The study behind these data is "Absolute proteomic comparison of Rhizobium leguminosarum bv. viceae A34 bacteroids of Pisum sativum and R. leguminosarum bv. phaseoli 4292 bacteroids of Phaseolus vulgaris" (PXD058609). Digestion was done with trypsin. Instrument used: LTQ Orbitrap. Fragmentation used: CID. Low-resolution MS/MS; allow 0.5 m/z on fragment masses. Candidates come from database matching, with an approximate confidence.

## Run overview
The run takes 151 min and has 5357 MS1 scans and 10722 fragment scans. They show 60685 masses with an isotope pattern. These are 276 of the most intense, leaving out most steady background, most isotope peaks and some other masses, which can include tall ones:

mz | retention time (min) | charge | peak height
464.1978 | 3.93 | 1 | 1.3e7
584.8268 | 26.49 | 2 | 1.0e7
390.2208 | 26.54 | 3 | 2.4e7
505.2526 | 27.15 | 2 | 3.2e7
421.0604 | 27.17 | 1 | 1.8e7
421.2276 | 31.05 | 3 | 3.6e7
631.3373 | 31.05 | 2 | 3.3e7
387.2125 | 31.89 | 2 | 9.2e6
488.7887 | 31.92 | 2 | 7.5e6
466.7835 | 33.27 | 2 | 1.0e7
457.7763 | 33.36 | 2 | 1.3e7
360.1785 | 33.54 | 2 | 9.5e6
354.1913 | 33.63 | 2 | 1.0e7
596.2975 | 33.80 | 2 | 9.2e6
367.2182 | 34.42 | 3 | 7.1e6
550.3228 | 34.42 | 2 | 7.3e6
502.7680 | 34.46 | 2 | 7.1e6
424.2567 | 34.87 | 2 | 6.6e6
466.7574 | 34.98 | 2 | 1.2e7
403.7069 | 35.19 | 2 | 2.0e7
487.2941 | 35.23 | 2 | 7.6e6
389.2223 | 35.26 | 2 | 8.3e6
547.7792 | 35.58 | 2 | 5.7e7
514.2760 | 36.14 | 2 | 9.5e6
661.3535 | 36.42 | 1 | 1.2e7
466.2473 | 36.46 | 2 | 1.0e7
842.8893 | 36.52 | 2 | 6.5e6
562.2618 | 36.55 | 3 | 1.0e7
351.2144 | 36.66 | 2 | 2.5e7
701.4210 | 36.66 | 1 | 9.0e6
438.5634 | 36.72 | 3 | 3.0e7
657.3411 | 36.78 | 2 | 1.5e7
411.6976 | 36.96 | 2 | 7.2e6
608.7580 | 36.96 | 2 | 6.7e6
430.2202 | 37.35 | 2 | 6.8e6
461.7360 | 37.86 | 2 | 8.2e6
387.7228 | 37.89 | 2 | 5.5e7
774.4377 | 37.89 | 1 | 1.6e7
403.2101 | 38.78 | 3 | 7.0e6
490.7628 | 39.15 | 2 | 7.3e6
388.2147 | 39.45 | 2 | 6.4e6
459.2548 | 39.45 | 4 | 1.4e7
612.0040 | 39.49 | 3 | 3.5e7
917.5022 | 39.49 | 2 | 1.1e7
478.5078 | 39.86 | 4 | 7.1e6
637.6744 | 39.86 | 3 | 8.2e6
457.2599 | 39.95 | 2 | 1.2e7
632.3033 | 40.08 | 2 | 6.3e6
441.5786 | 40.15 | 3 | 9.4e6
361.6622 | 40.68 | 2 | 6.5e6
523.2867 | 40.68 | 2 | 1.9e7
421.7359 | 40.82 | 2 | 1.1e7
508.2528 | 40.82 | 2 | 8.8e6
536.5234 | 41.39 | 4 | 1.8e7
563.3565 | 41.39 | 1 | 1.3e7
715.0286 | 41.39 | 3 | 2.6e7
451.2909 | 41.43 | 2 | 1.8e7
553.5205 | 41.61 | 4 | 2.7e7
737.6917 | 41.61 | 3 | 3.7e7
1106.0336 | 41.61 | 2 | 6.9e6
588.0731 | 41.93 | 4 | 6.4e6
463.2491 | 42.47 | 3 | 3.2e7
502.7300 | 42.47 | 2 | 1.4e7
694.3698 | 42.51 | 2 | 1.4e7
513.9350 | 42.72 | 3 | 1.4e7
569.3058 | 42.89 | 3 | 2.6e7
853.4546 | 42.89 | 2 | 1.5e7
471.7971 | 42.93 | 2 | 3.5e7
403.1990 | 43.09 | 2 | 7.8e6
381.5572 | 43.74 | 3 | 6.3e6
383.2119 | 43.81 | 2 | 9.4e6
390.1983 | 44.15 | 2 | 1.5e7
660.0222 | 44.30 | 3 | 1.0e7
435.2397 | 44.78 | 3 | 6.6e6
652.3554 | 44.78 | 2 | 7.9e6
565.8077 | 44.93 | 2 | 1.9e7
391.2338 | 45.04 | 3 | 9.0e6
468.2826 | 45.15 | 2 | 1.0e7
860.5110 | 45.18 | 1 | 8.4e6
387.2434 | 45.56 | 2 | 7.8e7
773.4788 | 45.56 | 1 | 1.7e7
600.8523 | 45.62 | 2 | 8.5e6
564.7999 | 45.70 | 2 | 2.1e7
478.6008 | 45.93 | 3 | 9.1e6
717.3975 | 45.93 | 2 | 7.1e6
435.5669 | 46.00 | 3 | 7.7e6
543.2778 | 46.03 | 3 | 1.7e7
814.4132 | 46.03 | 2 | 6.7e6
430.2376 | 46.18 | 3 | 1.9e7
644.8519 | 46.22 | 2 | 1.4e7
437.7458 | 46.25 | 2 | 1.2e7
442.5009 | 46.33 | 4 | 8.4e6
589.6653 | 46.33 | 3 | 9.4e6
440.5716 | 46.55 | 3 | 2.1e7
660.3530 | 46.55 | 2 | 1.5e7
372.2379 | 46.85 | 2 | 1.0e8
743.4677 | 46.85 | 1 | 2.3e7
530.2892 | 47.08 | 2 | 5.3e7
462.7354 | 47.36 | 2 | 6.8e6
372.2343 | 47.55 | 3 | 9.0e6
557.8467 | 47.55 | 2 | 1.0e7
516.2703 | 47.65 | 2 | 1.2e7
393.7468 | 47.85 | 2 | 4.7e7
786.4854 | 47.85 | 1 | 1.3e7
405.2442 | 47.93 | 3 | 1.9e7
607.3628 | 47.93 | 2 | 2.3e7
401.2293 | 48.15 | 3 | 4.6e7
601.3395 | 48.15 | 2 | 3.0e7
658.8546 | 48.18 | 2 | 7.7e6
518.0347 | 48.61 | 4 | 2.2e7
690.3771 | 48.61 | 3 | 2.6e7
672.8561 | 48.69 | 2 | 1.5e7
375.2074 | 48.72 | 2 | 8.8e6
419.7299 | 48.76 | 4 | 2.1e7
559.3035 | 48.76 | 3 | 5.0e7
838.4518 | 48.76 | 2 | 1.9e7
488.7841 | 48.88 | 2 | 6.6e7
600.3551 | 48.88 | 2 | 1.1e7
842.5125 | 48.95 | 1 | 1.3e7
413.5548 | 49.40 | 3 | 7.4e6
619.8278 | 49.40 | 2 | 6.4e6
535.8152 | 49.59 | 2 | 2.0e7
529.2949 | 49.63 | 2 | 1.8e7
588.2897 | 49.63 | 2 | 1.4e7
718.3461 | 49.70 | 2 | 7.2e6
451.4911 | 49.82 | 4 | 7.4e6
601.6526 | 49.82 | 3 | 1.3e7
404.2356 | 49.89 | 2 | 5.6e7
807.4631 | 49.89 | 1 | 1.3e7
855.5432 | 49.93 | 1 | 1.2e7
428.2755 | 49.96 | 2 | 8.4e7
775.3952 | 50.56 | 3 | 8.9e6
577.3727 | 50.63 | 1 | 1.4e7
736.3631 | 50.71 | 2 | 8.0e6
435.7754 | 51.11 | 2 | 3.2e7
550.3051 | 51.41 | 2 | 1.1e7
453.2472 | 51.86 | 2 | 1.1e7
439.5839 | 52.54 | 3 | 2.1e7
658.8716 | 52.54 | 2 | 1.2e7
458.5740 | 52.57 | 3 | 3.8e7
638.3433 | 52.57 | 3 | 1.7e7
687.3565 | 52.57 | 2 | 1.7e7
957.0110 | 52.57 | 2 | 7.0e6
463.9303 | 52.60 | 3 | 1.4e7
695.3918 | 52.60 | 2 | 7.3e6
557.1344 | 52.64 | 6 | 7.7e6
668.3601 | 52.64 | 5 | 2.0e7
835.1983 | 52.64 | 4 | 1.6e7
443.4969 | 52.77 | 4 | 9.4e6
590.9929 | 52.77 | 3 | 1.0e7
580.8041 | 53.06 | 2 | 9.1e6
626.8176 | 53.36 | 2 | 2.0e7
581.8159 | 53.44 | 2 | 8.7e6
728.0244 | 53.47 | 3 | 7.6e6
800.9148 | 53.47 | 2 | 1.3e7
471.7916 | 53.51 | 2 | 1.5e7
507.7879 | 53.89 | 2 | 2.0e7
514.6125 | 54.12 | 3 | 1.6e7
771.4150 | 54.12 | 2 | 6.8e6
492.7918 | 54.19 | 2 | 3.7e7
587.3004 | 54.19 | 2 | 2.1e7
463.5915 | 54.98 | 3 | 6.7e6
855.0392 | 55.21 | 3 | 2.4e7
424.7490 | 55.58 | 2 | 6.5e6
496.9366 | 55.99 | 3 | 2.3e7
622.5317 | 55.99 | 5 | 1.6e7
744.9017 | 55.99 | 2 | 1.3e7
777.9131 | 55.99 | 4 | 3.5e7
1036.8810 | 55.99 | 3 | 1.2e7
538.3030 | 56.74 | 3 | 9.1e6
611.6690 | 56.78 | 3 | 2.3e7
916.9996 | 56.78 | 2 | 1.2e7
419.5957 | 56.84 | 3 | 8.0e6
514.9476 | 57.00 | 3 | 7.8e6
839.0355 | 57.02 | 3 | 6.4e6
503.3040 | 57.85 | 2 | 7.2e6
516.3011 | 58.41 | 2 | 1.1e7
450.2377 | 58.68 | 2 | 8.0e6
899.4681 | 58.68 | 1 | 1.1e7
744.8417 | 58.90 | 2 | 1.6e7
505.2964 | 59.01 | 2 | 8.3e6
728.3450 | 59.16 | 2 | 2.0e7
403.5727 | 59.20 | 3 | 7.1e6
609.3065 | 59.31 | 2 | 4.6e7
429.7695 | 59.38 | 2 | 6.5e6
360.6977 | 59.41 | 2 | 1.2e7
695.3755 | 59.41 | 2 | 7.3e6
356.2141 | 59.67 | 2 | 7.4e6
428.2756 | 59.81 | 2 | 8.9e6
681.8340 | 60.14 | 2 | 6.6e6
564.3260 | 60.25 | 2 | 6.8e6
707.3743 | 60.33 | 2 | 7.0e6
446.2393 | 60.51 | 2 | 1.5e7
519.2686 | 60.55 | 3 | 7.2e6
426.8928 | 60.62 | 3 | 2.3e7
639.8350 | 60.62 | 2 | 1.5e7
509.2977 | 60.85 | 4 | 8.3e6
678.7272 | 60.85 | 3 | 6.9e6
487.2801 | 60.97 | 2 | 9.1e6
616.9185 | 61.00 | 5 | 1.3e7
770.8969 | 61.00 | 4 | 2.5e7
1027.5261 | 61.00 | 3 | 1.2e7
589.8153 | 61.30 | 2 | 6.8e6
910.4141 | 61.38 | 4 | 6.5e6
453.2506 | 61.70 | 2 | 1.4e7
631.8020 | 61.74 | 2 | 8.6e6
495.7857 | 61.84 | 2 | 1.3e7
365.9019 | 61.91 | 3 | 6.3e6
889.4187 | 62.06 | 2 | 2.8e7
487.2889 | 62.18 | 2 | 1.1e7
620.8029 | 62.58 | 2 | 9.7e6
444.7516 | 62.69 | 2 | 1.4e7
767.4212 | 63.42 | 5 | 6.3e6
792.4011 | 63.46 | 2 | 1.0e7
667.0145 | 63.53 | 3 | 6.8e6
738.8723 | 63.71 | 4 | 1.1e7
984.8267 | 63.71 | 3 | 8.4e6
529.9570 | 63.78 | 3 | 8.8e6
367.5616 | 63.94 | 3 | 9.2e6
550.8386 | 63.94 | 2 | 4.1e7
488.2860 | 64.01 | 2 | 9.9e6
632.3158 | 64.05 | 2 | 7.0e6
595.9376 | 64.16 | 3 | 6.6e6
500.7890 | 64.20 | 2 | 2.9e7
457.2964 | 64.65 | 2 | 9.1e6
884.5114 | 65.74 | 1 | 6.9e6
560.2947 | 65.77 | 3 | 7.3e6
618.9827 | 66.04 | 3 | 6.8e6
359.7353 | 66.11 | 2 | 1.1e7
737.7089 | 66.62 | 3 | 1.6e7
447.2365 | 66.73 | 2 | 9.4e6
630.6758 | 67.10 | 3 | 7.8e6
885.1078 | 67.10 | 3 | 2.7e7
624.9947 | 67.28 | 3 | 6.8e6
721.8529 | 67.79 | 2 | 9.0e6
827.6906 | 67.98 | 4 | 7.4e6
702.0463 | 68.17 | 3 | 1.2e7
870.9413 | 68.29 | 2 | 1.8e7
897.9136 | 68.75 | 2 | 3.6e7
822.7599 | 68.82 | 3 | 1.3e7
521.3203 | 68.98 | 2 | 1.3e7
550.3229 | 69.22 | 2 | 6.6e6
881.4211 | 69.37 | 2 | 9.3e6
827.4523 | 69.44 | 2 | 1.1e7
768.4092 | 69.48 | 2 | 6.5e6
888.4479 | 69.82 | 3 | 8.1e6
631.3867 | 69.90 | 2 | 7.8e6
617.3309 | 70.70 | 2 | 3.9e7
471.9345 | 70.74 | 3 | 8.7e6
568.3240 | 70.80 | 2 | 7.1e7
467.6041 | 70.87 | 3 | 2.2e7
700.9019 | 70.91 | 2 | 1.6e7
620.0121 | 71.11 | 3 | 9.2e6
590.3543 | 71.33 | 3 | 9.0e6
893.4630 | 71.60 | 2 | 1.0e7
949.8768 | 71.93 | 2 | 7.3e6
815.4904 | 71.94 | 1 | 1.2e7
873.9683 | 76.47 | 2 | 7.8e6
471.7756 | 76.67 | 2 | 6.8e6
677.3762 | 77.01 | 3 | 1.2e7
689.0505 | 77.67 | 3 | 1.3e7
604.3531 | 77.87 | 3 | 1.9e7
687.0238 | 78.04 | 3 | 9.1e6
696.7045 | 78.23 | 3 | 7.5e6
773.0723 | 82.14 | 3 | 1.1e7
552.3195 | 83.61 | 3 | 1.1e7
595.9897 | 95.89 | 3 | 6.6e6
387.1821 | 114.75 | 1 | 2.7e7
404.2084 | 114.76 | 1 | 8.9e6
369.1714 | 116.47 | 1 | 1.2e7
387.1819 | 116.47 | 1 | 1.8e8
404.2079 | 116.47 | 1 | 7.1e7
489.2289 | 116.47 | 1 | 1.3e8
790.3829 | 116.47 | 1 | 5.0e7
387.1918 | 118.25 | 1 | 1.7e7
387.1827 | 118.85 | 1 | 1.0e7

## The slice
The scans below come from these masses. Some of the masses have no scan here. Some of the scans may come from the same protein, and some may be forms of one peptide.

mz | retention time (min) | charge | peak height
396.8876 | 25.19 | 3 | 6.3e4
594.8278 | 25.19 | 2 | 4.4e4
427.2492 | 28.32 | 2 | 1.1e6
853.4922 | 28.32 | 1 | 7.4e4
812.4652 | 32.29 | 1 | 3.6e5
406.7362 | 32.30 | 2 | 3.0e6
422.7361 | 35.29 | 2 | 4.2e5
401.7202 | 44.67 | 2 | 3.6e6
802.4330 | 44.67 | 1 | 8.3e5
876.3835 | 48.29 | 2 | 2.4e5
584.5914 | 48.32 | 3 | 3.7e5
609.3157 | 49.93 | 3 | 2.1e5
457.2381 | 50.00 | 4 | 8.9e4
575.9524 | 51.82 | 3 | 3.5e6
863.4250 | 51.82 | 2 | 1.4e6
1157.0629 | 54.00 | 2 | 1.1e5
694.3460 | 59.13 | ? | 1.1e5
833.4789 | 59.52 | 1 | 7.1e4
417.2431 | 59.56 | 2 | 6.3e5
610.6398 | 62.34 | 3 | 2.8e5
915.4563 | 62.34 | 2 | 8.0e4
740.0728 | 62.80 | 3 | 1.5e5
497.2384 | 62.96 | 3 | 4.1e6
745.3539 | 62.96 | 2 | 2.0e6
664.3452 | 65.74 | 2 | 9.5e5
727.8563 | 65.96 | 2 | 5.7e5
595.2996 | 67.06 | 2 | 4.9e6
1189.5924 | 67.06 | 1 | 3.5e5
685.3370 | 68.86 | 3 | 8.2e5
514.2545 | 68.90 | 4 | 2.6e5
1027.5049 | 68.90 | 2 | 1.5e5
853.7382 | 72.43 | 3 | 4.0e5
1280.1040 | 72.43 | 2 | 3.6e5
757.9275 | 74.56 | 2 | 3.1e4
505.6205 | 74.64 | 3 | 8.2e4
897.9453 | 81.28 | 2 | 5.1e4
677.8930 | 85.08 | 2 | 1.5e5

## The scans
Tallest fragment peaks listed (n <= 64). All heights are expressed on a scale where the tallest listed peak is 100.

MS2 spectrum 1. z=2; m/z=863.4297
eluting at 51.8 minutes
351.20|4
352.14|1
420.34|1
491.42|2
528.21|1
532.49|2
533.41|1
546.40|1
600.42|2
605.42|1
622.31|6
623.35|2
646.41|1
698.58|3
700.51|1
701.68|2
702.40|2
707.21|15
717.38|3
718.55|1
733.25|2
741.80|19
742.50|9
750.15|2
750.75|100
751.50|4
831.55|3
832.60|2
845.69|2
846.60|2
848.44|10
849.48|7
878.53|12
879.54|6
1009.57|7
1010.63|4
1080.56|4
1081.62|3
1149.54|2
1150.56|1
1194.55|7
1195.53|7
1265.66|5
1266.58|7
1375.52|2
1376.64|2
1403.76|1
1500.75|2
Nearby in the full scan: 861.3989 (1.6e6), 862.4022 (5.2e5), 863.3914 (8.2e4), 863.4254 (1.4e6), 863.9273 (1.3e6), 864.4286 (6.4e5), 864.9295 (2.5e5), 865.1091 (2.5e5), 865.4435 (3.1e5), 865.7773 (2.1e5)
Peak assignments:
351.20	y3
878.53	y8
1009.57	y9
1080.56	y10
1194.55	y11
1265.66	y12
750.75	y14++
717.38	b7
848.44	b8
831.55	b8-NH3
741.80	y14-H2O++ or y14-NH3++
352.14	y3 isotope
718.55	b7 isotope
832.60	b8-NH3 isotope
849.48	b8 isotope
879.54	y8 isotope
1010.63	y9 isotope
1081.62	y10 isotope
Ranking:
* LLPHANAMPNNSDFGK: firm

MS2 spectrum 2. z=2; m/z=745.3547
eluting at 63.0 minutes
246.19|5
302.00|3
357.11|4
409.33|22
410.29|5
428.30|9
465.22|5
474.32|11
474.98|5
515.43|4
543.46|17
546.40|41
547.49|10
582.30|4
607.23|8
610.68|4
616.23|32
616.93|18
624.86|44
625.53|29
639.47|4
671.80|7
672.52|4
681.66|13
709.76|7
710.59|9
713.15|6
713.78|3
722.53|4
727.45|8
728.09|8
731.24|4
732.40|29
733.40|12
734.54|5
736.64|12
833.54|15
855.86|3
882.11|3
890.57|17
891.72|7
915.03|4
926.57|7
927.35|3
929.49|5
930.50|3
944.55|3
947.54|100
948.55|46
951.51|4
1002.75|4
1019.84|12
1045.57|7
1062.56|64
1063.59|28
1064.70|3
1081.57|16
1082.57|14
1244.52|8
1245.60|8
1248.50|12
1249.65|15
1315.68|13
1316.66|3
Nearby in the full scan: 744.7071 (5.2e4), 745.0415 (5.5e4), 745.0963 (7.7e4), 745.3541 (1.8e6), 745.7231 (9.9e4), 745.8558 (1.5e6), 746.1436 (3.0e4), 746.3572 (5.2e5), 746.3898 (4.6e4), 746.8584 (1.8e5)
Peak assignments:
246.19	y2
409.33	y3
546.40	y4
732.40	y5
833.54	y6
890.57	y7
947.54	y8
474.32	y8++
1062.56	y9
1248.50	y10
624.86	y10++
681.66	y11++
428.30	b4
543.46	b5
944.55	b9
1081.57	b10
1244.52	b11
1315.68	b12
929.49	y8-H2O
1045.57	y9-NH3
582.30	b6-H2O
639.47	b7-H2O
926.57	b9-H2O
515.43	a5
736.64	p-H2O++
547.49	y4 isotope
733.40	y5 isotope
891.72	y7 isotope
948.55	y8 isotope
1082.57	b10 isotope
1245.60	b11 isotope
1316.66	b12 isotope
Ranking:
* AGIWDGGTWHYAR: firm

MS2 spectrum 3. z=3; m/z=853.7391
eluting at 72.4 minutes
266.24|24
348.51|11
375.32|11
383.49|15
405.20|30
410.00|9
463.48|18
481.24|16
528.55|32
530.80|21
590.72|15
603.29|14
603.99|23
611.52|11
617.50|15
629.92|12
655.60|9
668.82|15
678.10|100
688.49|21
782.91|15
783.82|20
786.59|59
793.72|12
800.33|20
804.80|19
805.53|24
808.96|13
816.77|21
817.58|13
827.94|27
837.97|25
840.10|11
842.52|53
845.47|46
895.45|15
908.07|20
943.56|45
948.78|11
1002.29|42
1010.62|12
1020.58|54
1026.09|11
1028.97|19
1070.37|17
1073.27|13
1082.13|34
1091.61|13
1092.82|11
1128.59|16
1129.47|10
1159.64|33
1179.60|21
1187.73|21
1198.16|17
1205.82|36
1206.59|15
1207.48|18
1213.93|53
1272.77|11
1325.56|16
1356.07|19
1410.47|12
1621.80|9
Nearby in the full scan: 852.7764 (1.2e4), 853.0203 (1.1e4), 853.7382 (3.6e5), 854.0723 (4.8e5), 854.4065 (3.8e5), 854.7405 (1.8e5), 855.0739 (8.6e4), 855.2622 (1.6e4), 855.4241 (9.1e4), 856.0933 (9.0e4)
Peak assignments:
943.56	y8
678.10	y12++
1159.64	y21++
405.20	b4
1205.82	b12
603.29	b12++
808.96	b16++
1207.48	b23++
1082.13	b21-H2O++
1198.16	b23-H2O++
Ranking:
* AIGYSDADLDALPQSVQDGTYTMK: good

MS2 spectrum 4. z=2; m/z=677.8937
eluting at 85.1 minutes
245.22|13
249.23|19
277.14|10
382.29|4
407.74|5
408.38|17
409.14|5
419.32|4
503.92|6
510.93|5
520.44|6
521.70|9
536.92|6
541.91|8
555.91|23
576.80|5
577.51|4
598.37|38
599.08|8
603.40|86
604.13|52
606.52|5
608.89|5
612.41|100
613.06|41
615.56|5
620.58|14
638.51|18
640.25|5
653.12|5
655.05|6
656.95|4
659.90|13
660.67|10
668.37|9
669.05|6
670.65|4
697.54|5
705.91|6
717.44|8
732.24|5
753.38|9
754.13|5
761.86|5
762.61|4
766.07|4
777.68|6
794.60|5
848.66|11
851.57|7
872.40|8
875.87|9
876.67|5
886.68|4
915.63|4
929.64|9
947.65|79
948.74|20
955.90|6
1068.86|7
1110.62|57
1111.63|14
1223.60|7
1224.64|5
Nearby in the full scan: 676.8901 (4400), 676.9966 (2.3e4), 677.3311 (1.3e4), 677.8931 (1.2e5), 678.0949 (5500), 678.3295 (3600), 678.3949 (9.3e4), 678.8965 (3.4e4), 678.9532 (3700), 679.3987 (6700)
Peak assignments:
245.22	y2
408.38	y3
620.58	y5
1068.86	y9
638.51	b6
848.66	b8
947.65	b9
1110.62	b10
555.91	b10++
1223.60	b11
612.41	b11++
382.29	b4-H2O
929.64	b9-H2O
669.05	p-H2O++
948.74	b9 isotope
1111.63	b10 isotope
1224.64	b11 isotope
Ranking:
* ANTLTHPLVYLL: firm

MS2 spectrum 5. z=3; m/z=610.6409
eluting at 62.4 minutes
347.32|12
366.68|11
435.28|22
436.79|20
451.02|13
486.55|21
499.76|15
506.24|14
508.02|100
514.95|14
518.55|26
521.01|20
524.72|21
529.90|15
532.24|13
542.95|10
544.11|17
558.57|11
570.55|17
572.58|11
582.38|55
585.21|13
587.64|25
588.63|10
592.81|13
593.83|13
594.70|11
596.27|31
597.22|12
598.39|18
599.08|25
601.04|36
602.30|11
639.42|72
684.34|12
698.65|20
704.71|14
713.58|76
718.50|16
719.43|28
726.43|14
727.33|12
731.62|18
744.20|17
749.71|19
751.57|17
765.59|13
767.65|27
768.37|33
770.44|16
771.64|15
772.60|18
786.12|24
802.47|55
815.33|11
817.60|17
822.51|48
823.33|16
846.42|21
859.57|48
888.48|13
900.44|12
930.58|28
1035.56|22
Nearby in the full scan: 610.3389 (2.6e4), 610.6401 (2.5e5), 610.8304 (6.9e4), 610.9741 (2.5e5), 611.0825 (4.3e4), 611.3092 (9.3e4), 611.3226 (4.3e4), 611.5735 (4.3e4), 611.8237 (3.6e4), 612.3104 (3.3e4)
Peak assignments:
435.28	y3
582.38	y4
639.42	y5
802.47	y6
859.57	y7
930.58	y8
529.90	y9++
786.12	y14++
900.44	b8
451.02	b8++
486.55	b9++
514.95	b10++
596.27	b11++
698.65	b13++
Ranking:
* MQDKGLVQAGYGFYPR: firm

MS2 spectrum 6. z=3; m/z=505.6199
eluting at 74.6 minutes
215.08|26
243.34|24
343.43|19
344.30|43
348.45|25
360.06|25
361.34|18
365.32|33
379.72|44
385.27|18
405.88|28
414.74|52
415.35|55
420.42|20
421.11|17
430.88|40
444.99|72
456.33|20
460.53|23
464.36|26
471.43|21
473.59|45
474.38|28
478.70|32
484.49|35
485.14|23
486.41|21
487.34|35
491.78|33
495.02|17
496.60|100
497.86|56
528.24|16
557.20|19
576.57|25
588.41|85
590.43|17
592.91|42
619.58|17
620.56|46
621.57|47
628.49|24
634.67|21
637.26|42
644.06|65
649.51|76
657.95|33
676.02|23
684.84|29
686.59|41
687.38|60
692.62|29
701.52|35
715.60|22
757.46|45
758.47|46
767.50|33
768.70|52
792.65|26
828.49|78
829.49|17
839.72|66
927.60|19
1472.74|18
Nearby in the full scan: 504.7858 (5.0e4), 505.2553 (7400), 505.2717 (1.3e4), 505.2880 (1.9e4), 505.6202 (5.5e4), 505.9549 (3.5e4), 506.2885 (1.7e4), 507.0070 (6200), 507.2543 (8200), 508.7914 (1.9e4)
Peak assignments:
588.41	y5
687.38	y6
758.47	y7
644.06	y12++
757.46	b7
828.49	b8
414.74	b8++
927.60	b9
464.36	b9++
528.24	b10++
592.91	b11++
649.51	b12++
684.84	b13++
405.88	b8-H2O++
676.02	b13-H2O++
Ranking:
* DLDKTIAAVQELAK: firm

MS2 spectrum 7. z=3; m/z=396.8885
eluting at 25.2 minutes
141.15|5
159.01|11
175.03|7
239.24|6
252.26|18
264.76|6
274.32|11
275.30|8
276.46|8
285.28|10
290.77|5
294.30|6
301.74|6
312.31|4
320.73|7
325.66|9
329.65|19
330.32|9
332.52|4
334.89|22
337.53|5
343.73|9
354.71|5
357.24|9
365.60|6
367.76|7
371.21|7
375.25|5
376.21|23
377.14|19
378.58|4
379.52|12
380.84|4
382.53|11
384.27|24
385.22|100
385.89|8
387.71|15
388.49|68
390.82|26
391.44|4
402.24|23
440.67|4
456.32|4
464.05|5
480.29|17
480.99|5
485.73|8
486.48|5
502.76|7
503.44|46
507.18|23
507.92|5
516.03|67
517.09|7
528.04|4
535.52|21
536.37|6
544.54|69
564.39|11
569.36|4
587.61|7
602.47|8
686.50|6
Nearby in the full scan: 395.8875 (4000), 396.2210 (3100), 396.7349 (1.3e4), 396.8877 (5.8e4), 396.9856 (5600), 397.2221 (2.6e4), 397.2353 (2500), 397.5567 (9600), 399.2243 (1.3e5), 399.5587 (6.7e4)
Peak assignments:
175.03	y1
274.32	y2
503.44	y4
252.26	y4++
602.47	y5
301.74	y5++
516.03	y9++
544.54	y10++
159.01	b2
294.30	b6++
686.50	b7
343.73	b7++
285.28	b6-H2O++
334.89	b7-H2O++
384.27	b4-H2O or y3-H2O
402.24	y3 or b4
Ranking:
* TGSRGQVTQVR: firm

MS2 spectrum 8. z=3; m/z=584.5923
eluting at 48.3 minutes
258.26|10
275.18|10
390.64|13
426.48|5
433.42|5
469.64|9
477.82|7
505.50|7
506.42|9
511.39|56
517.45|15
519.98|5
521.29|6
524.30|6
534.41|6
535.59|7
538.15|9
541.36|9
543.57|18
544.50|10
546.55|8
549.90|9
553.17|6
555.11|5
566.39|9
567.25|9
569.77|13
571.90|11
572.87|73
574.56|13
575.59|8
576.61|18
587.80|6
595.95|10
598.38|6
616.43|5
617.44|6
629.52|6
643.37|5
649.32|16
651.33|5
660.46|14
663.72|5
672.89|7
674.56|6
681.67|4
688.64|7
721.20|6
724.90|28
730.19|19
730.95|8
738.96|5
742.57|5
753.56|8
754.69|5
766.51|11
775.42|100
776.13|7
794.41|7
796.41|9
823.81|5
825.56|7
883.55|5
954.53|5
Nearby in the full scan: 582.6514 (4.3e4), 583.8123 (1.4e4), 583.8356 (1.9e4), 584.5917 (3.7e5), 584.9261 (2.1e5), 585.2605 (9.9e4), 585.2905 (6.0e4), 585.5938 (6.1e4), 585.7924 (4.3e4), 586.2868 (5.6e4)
Peak assignments:
275.18	y2
521.29	y4
649.32	y6
796.41	y7
883.55	y8
954.53	y9
595.95	y11++
660.46	y12++
724.90	y13++
775.42	y14++
517.45	y14+++
616.43	b12++
258.26	y2-NH3
766.51	y14-H2O++
511.39	y14-H2O+++
643.37	b6-H2O
Ranking:
* SDTEEVHASFAGMDQK: firm

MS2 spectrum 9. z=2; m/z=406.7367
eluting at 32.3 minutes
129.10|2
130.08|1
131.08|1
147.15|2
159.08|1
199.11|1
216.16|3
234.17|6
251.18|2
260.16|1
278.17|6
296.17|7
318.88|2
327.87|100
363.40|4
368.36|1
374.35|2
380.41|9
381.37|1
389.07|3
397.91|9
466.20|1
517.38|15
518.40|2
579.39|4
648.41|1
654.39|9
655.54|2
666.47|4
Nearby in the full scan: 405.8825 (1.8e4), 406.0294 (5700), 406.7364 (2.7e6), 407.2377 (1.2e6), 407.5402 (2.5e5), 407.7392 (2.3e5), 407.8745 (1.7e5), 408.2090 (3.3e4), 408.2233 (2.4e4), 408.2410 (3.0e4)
Peak assignments:
147.15	y1
234.17	y2
517.38	y5
654.39	y6
327.87	y6++
363.40	y7++
296.17	b3
579.39	b6
666.47	b7
129.10	y1-H2O
216.16	y2-H2O
278.17	b3-H2O
648.41	b7-H2O
397.91	p-H2O++
518.40	y5 isotope
655.54	y6 isotope
Ranking:
* SAHLGISK: firm

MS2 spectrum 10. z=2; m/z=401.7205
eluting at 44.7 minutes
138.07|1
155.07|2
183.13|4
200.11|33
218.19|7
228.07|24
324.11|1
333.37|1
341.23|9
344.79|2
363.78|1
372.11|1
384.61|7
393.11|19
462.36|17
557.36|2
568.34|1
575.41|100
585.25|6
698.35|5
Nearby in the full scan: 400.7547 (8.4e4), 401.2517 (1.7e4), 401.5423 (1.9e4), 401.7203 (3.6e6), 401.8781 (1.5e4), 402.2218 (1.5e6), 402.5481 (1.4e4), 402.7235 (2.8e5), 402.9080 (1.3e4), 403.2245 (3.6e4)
Peak assignments:
218.19	y2
462.36	y4
575.41	y5
344.79	y6++
228.07	b2
341.23	b3
585.25	b5
200.11	a2
Ranking:
* NLLEDAK: firm

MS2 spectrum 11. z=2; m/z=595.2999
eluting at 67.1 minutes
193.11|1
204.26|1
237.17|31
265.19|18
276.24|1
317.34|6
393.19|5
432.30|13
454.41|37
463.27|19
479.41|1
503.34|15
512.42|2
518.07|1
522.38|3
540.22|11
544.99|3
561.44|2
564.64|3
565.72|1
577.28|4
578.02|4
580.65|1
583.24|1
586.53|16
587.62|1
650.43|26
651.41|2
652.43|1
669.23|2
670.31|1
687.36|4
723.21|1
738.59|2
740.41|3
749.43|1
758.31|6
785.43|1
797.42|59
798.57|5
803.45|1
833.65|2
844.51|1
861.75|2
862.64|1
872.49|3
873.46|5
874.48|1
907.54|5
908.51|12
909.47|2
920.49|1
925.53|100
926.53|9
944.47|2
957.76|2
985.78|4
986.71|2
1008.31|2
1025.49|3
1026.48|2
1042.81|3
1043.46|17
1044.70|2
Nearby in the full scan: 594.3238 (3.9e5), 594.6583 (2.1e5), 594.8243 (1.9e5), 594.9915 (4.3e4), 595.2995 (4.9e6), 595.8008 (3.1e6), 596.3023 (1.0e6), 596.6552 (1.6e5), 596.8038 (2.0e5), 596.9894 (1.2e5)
Peak assignments:
317.34	y3
432.30	y4
503.34	y5
650.43	y6
797.42	y7
925.53	y8
463.27	y8++
544.99	y9++
265.19	b2
393.19	b3
540.22	b4
687.36	b5
758.31	b6
873.46	b7
944.47	b8
1043.46	b9
907.54	y8-H2O
908.51	y8-NH3
454.41	y8-H2O++
522.38	b4-H2O
669.23	b5-H2O
740.41	b6-H2O
1025.49	b9-H2O
237.17	a2
586.53	p-H2O++
651.41	y6 isotope
798.57	y7 isotope
874.48	b7 isotope
909.47	y8-NH3 isotope
926.53	y8 isotope
Ranking:
* TYQFFADAVK: firm

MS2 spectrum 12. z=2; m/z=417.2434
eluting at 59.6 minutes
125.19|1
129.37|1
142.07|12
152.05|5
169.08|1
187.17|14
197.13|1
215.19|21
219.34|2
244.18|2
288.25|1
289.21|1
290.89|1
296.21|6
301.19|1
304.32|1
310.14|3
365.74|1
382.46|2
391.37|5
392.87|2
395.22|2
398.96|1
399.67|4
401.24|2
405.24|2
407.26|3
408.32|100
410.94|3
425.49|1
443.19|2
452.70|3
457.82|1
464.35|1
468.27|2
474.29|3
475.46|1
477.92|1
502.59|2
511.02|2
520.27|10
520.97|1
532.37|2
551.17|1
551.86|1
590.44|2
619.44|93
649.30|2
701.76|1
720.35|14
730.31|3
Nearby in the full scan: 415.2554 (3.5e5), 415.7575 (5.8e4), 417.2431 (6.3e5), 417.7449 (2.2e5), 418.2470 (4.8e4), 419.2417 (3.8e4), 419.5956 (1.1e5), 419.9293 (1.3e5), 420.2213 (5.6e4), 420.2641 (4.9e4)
Peak assignments:
391.37	y3
520.27	y4
619.44	y5
310.14	y5++
720.35	y6
215.19	b2
443.19	b4
296.21	b3-H2O
187.17	a2
408.32	p-H2O++
Ranking:
* LTVEFPK: firm

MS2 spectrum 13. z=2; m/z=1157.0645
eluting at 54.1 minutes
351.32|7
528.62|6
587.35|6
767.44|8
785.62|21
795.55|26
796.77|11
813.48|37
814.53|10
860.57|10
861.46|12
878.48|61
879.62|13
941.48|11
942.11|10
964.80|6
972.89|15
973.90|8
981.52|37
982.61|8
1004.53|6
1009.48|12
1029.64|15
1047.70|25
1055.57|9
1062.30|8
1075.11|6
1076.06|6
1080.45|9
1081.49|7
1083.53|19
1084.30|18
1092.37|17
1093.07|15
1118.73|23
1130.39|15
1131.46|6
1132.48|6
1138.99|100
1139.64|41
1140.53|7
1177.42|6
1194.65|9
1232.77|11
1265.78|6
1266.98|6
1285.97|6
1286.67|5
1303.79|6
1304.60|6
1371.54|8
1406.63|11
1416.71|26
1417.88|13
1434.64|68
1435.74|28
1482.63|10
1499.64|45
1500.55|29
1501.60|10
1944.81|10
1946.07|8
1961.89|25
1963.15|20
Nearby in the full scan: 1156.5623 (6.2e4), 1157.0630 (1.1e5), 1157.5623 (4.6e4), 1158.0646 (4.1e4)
Peak assignments:
351.32	y3
878.48	y8
1009.48	y9
1080.45	y10
1194.65	y11
1265.78	y12
1499.64	y14
941.48	y17++
1092.37	y20++
587.35	b5
813.48	b7
1047.70	b9
1118.73	b10
1232.77	b11
1303.79	b12
1434.64	b13
1961.89	b18
981.52	b18++
860.57	y8-H2O
861.46	y8-NH3
1177.42	y11-NH3
1482.63	y14-NH3
795.55	b7-H2O
1029.64	b9-H2O
1286.67	b12-NH3
1416.71	b13-H2O
1944.81	b18-NH3
785.62	a7
814.53	b7 isotope
879.62	y8 isotope
1081.49	y10 isotope
1417.88	b13-H2O isotope
1435.74	b13 isotope
1500.55	y14 isotope
Ranking:
* EATERLLPHANAMPNNSDFGK selected as M+1: firm

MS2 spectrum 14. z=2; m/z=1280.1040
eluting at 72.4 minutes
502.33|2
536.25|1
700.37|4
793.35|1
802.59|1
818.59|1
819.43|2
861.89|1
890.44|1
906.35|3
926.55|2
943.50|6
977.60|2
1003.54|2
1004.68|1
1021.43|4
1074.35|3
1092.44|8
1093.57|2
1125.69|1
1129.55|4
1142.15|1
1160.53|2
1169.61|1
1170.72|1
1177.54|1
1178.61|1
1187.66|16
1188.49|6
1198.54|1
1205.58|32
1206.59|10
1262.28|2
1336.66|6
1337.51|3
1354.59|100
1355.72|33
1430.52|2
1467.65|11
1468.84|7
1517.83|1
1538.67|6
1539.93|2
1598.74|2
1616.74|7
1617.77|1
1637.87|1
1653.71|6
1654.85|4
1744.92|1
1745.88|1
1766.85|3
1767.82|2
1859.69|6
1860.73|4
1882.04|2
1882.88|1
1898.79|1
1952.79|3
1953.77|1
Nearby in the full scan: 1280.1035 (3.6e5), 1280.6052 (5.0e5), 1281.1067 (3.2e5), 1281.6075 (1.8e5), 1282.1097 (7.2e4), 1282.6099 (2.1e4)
Peak assignments:
700.37	y6
943.50	y8
1129.55	y10
1354.59	y12
1467.65	y13
1538.67	y14
1653.71	y15
1766.85	y16
1882.04	y17
1952.79	y18
906.35	b9
1021.43	b10
1092.44	b11
1205.58	b12
1430.52	b14
1616.74	b16
1859.69	b18
1336.66	y12-H2O
1003.54	b10-H2O
1074.35	b11-H2O
1187.66	b12-H2O
1598.74	b16-H2O
1898.79	b19-H2O
1004.68	b10-H2O isotope
1093.57	b11 isotope
1188.49	b12-H2O isotope
1206.59	b12 isotope
1355.72	y12 isotope
1468.84	y13 isotope
1617.77	b16 isotope
1654.85	y15 isotope
1767.82	y16 isotope
1860.73	b18 isotope
1882.88	y17 isotope
1953.77	y18 isotope
Ranking:
* AIGYSDADLDALPQSVQDGTYTMK: firm

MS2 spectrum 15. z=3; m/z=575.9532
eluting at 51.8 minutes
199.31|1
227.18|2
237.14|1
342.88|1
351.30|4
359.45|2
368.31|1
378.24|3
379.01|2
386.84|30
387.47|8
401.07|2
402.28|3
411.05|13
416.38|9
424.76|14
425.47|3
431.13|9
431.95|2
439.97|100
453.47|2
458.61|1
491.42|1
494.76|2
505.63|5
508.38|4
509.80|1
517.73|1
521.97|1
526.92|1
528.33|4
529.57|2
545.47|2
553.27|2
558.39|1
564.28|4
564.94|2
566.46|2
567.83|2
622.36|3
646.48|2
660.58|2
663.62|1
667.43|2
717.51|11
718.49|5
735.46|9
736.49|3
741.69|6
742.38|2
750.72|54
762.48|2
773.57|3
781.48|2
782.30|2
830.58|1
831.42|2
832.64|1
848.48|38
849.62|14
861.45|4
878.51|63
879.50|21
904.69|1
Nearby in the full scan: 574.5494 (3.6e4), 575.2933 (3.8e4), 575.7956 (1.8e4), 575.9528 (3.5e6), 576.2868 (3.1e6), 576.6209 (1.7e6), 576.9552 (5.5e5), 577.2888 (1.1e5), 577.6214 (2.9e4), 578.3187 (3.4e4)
The same neutral mass as scan 1, in a different charge state and at about the same time. Recurring here: that scan's b7, b8, y3, y8 and y14++.
Peak assignments:
351.30	y3
878.51	y8
439.97	y8++
505.63	y9++
750.72	y14++
717.51	b7
359.45	b7++
848.48	b8
424.76	b8++
861.45	y8-NH3
431.13	y8-H2O++ or y8-NH3++
718.49	b7 isotope
849.62	b8 isotope
879.50	y8 isotope
Ranking:
* LLPHANAMPNNSDFGK: firm

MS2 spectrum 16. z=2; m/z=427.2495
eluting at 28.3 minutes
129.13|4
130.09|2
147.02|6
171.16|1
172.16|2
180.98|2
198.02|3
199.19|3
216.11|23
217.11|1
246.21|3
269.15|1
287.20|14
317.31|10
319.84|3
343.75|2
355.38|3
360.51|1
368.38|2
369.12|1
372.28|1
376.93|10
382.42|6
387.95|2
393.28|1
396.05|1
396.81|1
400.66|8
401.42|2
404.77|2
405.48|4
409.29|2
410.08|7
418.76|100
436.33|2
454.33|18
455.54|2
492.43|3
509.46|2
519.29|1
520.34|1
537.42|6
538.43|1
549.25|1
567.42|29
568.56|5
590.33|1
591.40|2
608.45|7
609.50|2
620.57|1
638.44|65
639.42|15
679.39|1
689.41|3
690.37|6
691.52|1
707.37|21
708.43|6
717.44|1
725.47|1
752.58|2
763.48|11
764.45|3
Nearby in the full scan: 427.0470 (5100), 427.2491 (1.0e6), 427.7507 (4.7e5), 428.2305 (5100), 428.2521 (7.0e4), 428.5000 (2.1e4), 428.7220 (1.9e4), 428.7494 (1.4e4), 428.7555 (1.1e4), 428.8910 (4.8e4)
Peak assignments:
147.02	y1
246.21	y2
317.31	y3
454.33	y4
567.42	y5
638.44	y6
319.84	y6++
376.93	y7++
216.11	b2
287.20	b3
537.42	b5
608.45	b6
707.37	b7
129.13	y1-H2O
199.19	b2-NH3
591.40	b6-NH3
689.41	b7-H2O
690.37	b7-NH3
538.43	b5 isotope
568.56	y5 isotope
609.50	b6 isotope
639.42	y6 isotope
691.52	b7-NH3 isotope
708.43	b7 isotope
Ranking:
* TNALHAVK: firm

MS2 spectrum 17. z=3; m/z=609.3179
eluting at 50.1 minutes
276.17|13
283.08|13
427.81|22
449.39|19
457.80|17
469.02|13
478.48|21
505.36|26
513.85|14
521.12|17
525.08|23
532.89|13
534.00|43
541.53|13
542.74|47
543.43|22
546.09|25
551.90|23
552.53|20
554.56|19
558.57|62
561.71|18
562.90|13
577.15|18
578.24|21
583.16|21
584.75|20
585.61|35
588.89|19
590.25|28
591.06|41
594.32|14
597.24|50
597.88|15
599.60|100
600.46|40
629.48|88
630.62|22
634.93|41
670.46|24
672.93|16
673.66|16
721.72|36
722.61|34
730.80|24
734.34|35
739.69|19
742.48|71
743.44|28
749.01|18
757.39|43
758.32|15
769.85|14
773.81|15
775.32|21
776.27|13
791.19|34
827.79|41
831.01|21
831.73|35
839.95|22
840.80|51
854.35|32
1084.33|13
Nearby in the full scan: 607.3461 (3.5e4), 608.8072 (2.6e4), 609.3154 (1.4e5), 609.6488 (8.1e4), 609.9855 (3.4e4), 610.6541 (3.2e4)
Peak assignments:
558.57	y5
629.48	y6
742.48	y7
672.93	y12++
730.80	y13++
827.79	y15++
854.35	b8
1084.33	b10
542.74	b10++
599.60	b11++
634.93	b12++
670.46	b13++
734.34	b14++
791.19	b15++
840.80	b16++
630.62	y6 isotope
743.44	y7 isotope
Ranking:
* TAGHDKEDTEIAAQLVK: firm

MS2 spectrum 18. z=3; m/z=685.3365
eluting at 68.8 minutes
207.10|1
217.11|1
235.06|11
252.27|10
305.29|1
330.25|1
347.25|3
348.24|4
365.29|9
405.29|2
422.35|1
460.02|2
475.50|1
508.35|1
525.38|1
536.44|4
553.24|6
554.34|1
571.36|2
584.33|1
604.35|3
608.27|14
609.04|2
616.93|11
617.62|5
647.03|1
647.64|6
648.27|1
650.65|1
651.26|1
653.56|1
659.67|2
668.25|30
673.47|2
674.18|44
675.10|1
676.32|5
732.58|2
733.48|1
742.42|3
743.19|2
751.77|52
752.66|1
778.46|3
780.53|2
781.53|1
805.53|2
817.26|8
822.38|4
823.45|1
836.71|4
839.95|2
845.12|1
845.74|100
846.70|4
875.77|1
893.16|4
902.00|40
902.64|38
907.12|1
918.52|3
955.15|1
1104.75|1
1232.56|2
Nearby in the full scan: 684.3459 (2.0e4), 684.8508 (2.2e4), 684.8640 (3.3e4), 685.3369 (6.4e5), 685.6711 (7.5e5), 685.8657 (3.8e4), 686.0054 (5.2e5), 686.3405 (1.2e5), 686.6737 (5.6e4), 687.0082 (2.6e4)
Peak assignments:
604.35	y6
732.58	y7
918.52	y8
616.93	y10++
674.18	y11++
751.77	y13++
817.26	y14++
845.74	y15++
902.00	y16++
647.64	y17+++
252.27	b2
365.29	b3
553.24	b5
822.38	b8
742.42	y13-H2O++
893.16	y16-H2O++
235.06	b2-NH3
347.25	b3-H2O
348.24	b3-NH3
405.29	b4-NH3
608.27	y10-NH3++ or y10-H2O++
554.34	b5 isotope
733.48	y7 isotope
823.45	b8 isotope
Ranking:
* NHIGMPGDQWWKEVATGK: firm

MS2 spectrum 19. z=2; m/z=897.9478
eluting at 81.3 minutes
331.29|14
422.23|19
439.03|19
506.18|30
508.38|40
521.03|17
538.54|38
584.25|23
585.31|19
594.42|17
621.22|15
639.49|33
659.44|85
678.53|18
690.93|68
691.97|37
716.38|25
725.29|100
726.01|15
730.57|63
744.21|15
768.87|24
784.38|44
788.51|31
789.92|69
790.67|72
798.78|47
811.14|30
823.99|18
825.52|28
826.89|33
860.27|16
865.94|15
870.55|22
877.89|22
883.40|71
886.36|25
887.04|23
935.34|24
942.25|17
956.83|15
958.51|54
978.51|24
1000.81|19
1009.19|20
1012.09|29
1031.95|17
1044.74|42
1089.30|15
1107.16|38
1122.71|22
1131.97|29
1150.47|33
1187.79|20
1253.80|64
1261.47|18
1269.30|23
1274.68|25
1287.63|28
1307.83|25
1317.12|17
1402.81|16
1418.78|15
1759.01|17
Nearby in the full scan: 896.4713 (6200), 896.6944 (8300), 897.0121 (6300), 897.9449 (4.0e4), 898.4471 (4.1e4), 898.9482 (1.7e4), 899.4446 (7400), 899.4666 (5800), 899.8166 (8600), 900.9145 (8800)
Peak assignments:
508.38	y4
678.53	y6
825.52	y7
506.18	y9++
1253.80	y11
789.92	y14++
784.38	b7
883.40	b8
1287.63	b12
1418.78	b13
1122.71	y10-NH3
Ranking:
* TDPDLNQVSFGIMMVK: firm

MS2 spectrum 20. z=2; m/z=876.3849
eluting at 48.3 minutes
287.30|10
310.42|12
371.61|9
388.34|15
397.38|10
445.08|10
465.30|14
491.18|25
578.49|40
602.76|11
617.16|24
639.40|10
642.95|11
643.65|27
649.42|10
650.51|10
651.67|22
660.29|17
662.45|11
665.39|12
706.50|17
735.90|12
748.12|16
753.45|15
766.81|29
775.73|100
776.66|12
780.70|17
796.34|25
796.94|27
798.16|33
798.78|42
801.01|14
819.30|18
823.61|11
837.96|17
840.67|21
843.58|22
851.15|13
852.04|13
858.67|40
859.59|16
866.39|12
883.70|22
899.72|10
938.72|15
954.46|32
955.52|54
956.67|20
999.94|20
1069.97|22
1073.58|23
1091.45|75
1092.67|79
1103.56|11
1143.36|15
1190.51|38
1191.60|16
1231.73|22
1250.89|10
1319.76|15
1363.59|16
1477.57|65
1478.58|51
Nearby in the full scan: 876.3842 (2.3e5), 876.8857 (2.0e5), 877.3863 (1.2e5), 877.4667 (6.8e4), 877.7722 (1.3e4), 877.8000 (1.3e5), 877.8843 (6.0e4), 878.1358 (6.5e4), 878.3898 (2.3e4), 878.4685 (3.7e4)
The same neutral mass as scan 8, in a different charge state and at about the same time. Shared peaks include that scan's y6, y7, y9, y12++ and y14++.
Peak assignments:
578.49	y5
649.42	y6
796.34	y7
954.46	y9
1091.45	y10
1190.51	y11
1319.76	y12
660.29	y12++
775.73	y14++
798.16	b7
1103.56	b10
1477.57	b14
866.39	y8-NH3
1073.58	y10-H2O
1191.60	y11 isotope
1478.58	b14 isotope
Ranking:
* SDTEEVHASFAGMDQK: firm

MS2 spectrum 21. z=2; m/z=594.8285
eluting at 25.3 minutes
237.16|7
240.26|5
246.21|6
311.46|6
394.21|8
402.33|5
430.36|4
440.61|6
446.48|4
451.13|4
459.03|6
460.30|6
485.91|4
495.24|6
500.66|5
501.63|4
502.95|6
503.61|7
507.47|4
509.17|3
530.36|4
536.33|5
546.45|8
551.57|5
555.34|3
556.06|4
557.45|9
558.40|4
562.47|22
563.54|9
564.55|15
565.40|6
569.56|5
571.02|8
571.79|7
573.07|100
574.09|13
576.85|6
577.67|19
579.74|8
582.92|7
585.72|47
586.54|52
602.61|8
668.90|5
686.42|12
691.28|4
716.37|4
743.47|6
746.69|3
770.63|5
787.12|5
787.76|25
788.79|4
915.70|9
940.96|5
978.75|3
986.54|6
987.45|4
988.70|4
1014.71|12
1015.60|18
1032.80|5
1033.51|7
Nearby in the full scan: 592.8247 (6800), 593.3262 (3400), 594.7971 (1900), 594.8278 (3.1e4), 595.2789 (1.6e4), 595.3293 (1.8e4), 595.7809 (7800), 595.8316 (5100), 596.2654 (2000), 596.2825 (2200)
The same neutral mass as scan 7, in a different charge state and at about the same time. The peaks in common include scan 7's b7, y4 and y5.
Peak assignments:
503.61	y4
602.61	y5
246.21	b3
686.42	b7
915.70	b9
1014.71	b10
569.56	b6-H2O
787.76	y7 or b8
585.72	p-H2O++
Ranking:
* TGSRGQVTQVR: firm

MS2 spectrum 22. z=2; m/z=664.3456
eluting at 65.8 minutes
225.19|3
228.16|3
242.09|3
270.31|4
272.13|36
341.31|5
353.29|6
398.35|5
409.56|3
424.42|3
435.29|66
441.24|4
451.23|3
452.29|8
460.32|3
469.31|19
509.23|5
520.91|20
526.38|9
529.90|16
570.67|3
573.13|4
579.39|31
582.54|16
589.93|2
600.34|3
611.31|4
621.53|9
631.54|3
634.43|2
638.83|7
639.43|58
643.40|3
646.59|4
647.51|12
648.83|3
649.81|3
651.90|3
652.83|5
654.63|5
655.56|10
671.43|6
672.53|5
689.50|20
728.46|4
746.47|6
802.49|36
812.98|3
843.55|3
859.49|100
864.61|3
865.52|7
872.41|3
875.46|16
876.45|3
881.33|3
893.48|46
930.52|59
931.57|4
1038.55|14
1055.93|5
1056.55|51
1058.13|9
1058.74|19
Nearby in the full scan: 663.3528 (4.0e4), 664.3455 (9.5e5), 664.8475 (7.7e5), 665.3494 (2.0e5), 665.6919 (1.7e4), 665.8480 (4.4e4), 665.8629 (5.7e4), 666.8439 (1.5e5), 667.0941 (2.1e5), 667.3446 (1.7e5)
Compared with scan 5, the neutral mass is about 502.22 Da lighter. Recurring here: scan 5's y3, y4, y5, y6, y7, y8 and y9++. Shifted by that mass: that scan's b8 to 398.35 (b4 here).
Peak assignments:
272.13	y2
435.29	y3
582.54	y4
639.43	y5
802.49	y6
859.49	y7
930.52	y8
1058.74	y9
529.90	y9++
579.39	y10++
270.31	b3
398.35	b4
469.31	b5
526.38	b6
689.50	b7
746.47	b8
893.48	b9
1056.55	b10
621.53	y5-H2O
452.29	b5-NH3
671.43	b7-H2O
728.46	b8-H2O
875.46	b9-H2O
1038.55	b10-H2O
865.52	a9
655.56	p-H2O++
931.57	y8 isotope
Ranking:
* GLVQAGYGFYPR: firm

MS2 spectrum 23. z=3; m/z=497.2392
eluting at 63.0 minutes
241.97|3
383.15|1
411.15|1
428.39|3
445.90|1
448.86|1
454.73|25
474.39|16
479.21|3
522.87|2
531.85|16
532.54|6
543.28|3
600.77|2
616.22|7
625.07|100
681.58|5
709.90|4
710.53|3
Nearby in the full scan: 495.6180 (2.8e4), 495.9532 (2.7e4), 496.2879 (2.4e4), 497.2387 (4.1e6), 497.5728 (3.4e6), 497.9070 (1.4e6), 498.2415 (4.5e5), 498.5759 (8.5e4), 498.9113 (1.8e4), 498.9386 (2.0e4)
Same neutral mass as scan 2, at another charge and at about the same time. Recurring here: scan 2's b4, b5, y8++, y10++ and y11++.
Peak assignments:
474.39	y8++
531.85	y9++
625.07	y10++
681.58	y11++
454.73	y11+++
709.90	y12++
428.39	b4
543.28	b5
Ranking:
* AGIWDGGTWHYAR: firm

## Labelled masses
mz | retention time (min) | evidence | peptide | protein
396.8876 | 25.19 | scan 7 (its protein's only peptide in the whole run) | TGSRGQVTQVR | 40S ribosomal protein S28 (V7BL29) (rests on one peptide)
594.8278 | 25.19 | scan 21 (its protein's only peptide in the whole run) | TGSRGQVTQVR | 40S ribosomal protein S28 (V7BL29) (rests on one peptide)
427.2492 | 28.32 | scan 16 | TNALHAVK | Extracellular solute-binding protein (A0A6P0DAD3)
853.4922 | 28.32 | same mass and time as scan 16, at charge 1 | TNALHAVK | Extracellular solute-binding protein (A0A6P0DAD3)
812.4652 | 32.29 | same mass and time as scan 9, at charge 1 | SAHLGISK | Extracellular solute-binding protein (A0A6P0DAD3)
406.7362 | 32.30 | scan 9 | SAHLGISK | Extracellular solute-binding protein (A0A6P0DAD3)
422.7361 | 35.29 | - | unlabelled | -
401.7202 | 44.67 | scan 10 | NLLEDAK | Extracellular solute-binding protein (A0A6P0DAD3)
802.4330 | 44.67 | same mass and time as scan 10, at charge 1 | NLLEDAK | Extracellular solute-binding protein (A0A6P0DAD3)
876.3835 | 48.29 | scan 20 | SDTEEVHASFAGMDQK | DUF2125 domain-containing protein (A0A7M3DY39)
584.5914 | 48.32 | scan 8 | SDTEEVHASFAGMDQK | DUF2125 domain-containing protein (A0A7M3DY39)
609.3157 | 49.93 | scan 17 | TAGHDKEDTEIAAQLVK | Extracellular solute-binding protein (A0A6P0DAD3)
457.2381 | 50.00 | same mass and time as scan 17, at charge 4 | TAGHDKEDTEIAAQLVK | Extracellular solute-binding protein (A0A6P0DAD3)
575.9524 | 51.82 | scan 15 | LLPHANAMPNNSDFGK | Extracellular solute-binding protein (A0A6P0DAD3)
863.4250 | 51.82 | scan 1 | LLPHANAMPNNSDFGK | Extracellular solute-binding protein (A0A6P0DAD3)
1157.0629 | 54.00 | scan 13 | EATERLLPHANAMPNNSDFGK selected as M+1 | Extracellular solute-binding protein (A0A6P0DAD3)
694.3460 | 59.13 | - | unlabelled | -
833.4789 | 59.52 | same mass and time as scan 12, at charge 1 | LTVEFPK | DUF2125 domain-containing protein (A0A7M3DY39)
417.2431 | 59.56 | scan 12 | LTVEFPK | DUF2125 domain-containing protein (A0A7M3DY39)
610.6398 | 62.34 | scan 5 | MQDKGLVQAGYGFYPR | Extracellular solute-binding protein (A0A6P0DAD3)
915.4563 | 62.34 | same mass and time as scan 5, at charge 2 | MQDKGLVQAGYGFYPR | Extracellular solute-binding protein (A0A6P0DAD3)
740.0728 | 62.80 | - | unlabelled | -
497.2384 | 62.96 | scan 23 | AGIWDGGTWHYAR | Extracellular solute-binding protein (A0A6P0DAD3)
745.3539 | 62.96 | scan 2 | AGIWDGGTWHYAR | Extracellular solute-binding protein (A0A6P0DAD3)
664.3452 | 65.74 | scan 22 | GLVQAGYGFYPR | Extracellular solute-binding protein (A0A6P0DAD3)
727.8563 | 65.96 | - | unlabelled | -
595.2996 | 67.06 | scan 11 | TYQFFADAVK | Extracellular solute-binding protein (A0A6P0DAD3)
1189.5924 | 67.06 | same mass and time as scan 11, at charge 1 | TYQFFADAVK | Extracellular solute-binding protein (A0A6P0DAD3)
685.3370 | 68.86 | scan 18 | NHIGMPGDQWWKEVATGK | Extracellular solute-binding protein (A0A6P0DAD3)
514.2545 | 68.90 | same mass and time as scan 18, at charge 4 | NHIGMPGDQWWKEVATGK | Extracellular solute-binding protein (A0A6P0DAD3)
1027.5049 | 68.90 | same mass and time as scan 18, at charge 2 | NHIGMPGDQWWKEVATGK | Extracellular solute-binding protein (A0A6P0DAD3)
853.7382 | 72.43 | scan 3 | AIGYSDADLDALPQSVQDGTYTMK | Extracellular solute-binding protein (A0A6P0DAD3)
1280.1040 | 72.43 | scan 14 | AIGYSDADLDALPQSVQDGTYTMK | Extracellular solute-binding protein (A0A6P0DAD3)
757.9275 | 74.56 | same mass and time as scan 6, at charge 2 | DLDKTIAAVQELAK | DUF2125 domain-containing protein (A0A7M3DY39)
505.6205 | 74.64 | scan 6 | DLDKTIAAVQELAK | DUF2125 domain-containing protein (A0A7M3DY39)
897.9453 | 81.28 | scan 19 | TDPDLNQVSFGIMMVK | DUF2125 domain-containing protein (A0A7M3DY39)
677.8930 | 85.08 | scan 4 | ANTLTHPLVYLL | Extracellular solute-binding protein (A0A6P0DAD3)

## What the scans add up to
- Scans 1, 2, 3, 4, 5, 9, 10, 11, 13, 14, 15, 16, 17, 18, 22 and 23: 13 peptides of Extracellular solute-binding protein (GUK36_11370, A0A6P0DAD3). These scans cover residues 167-197, 199-214, 248-257, 264-294, 321-349, 356-371 and 387-407 of its 448 residues.
- Scans 6, 8, 12, 19 and 20: 4 peptides of DUF2125 domain-containing protein (ELH90_19110, A0A7M3DY39). These scans cover residues 158-173, 379-385 and 421-450 of its 515 residues.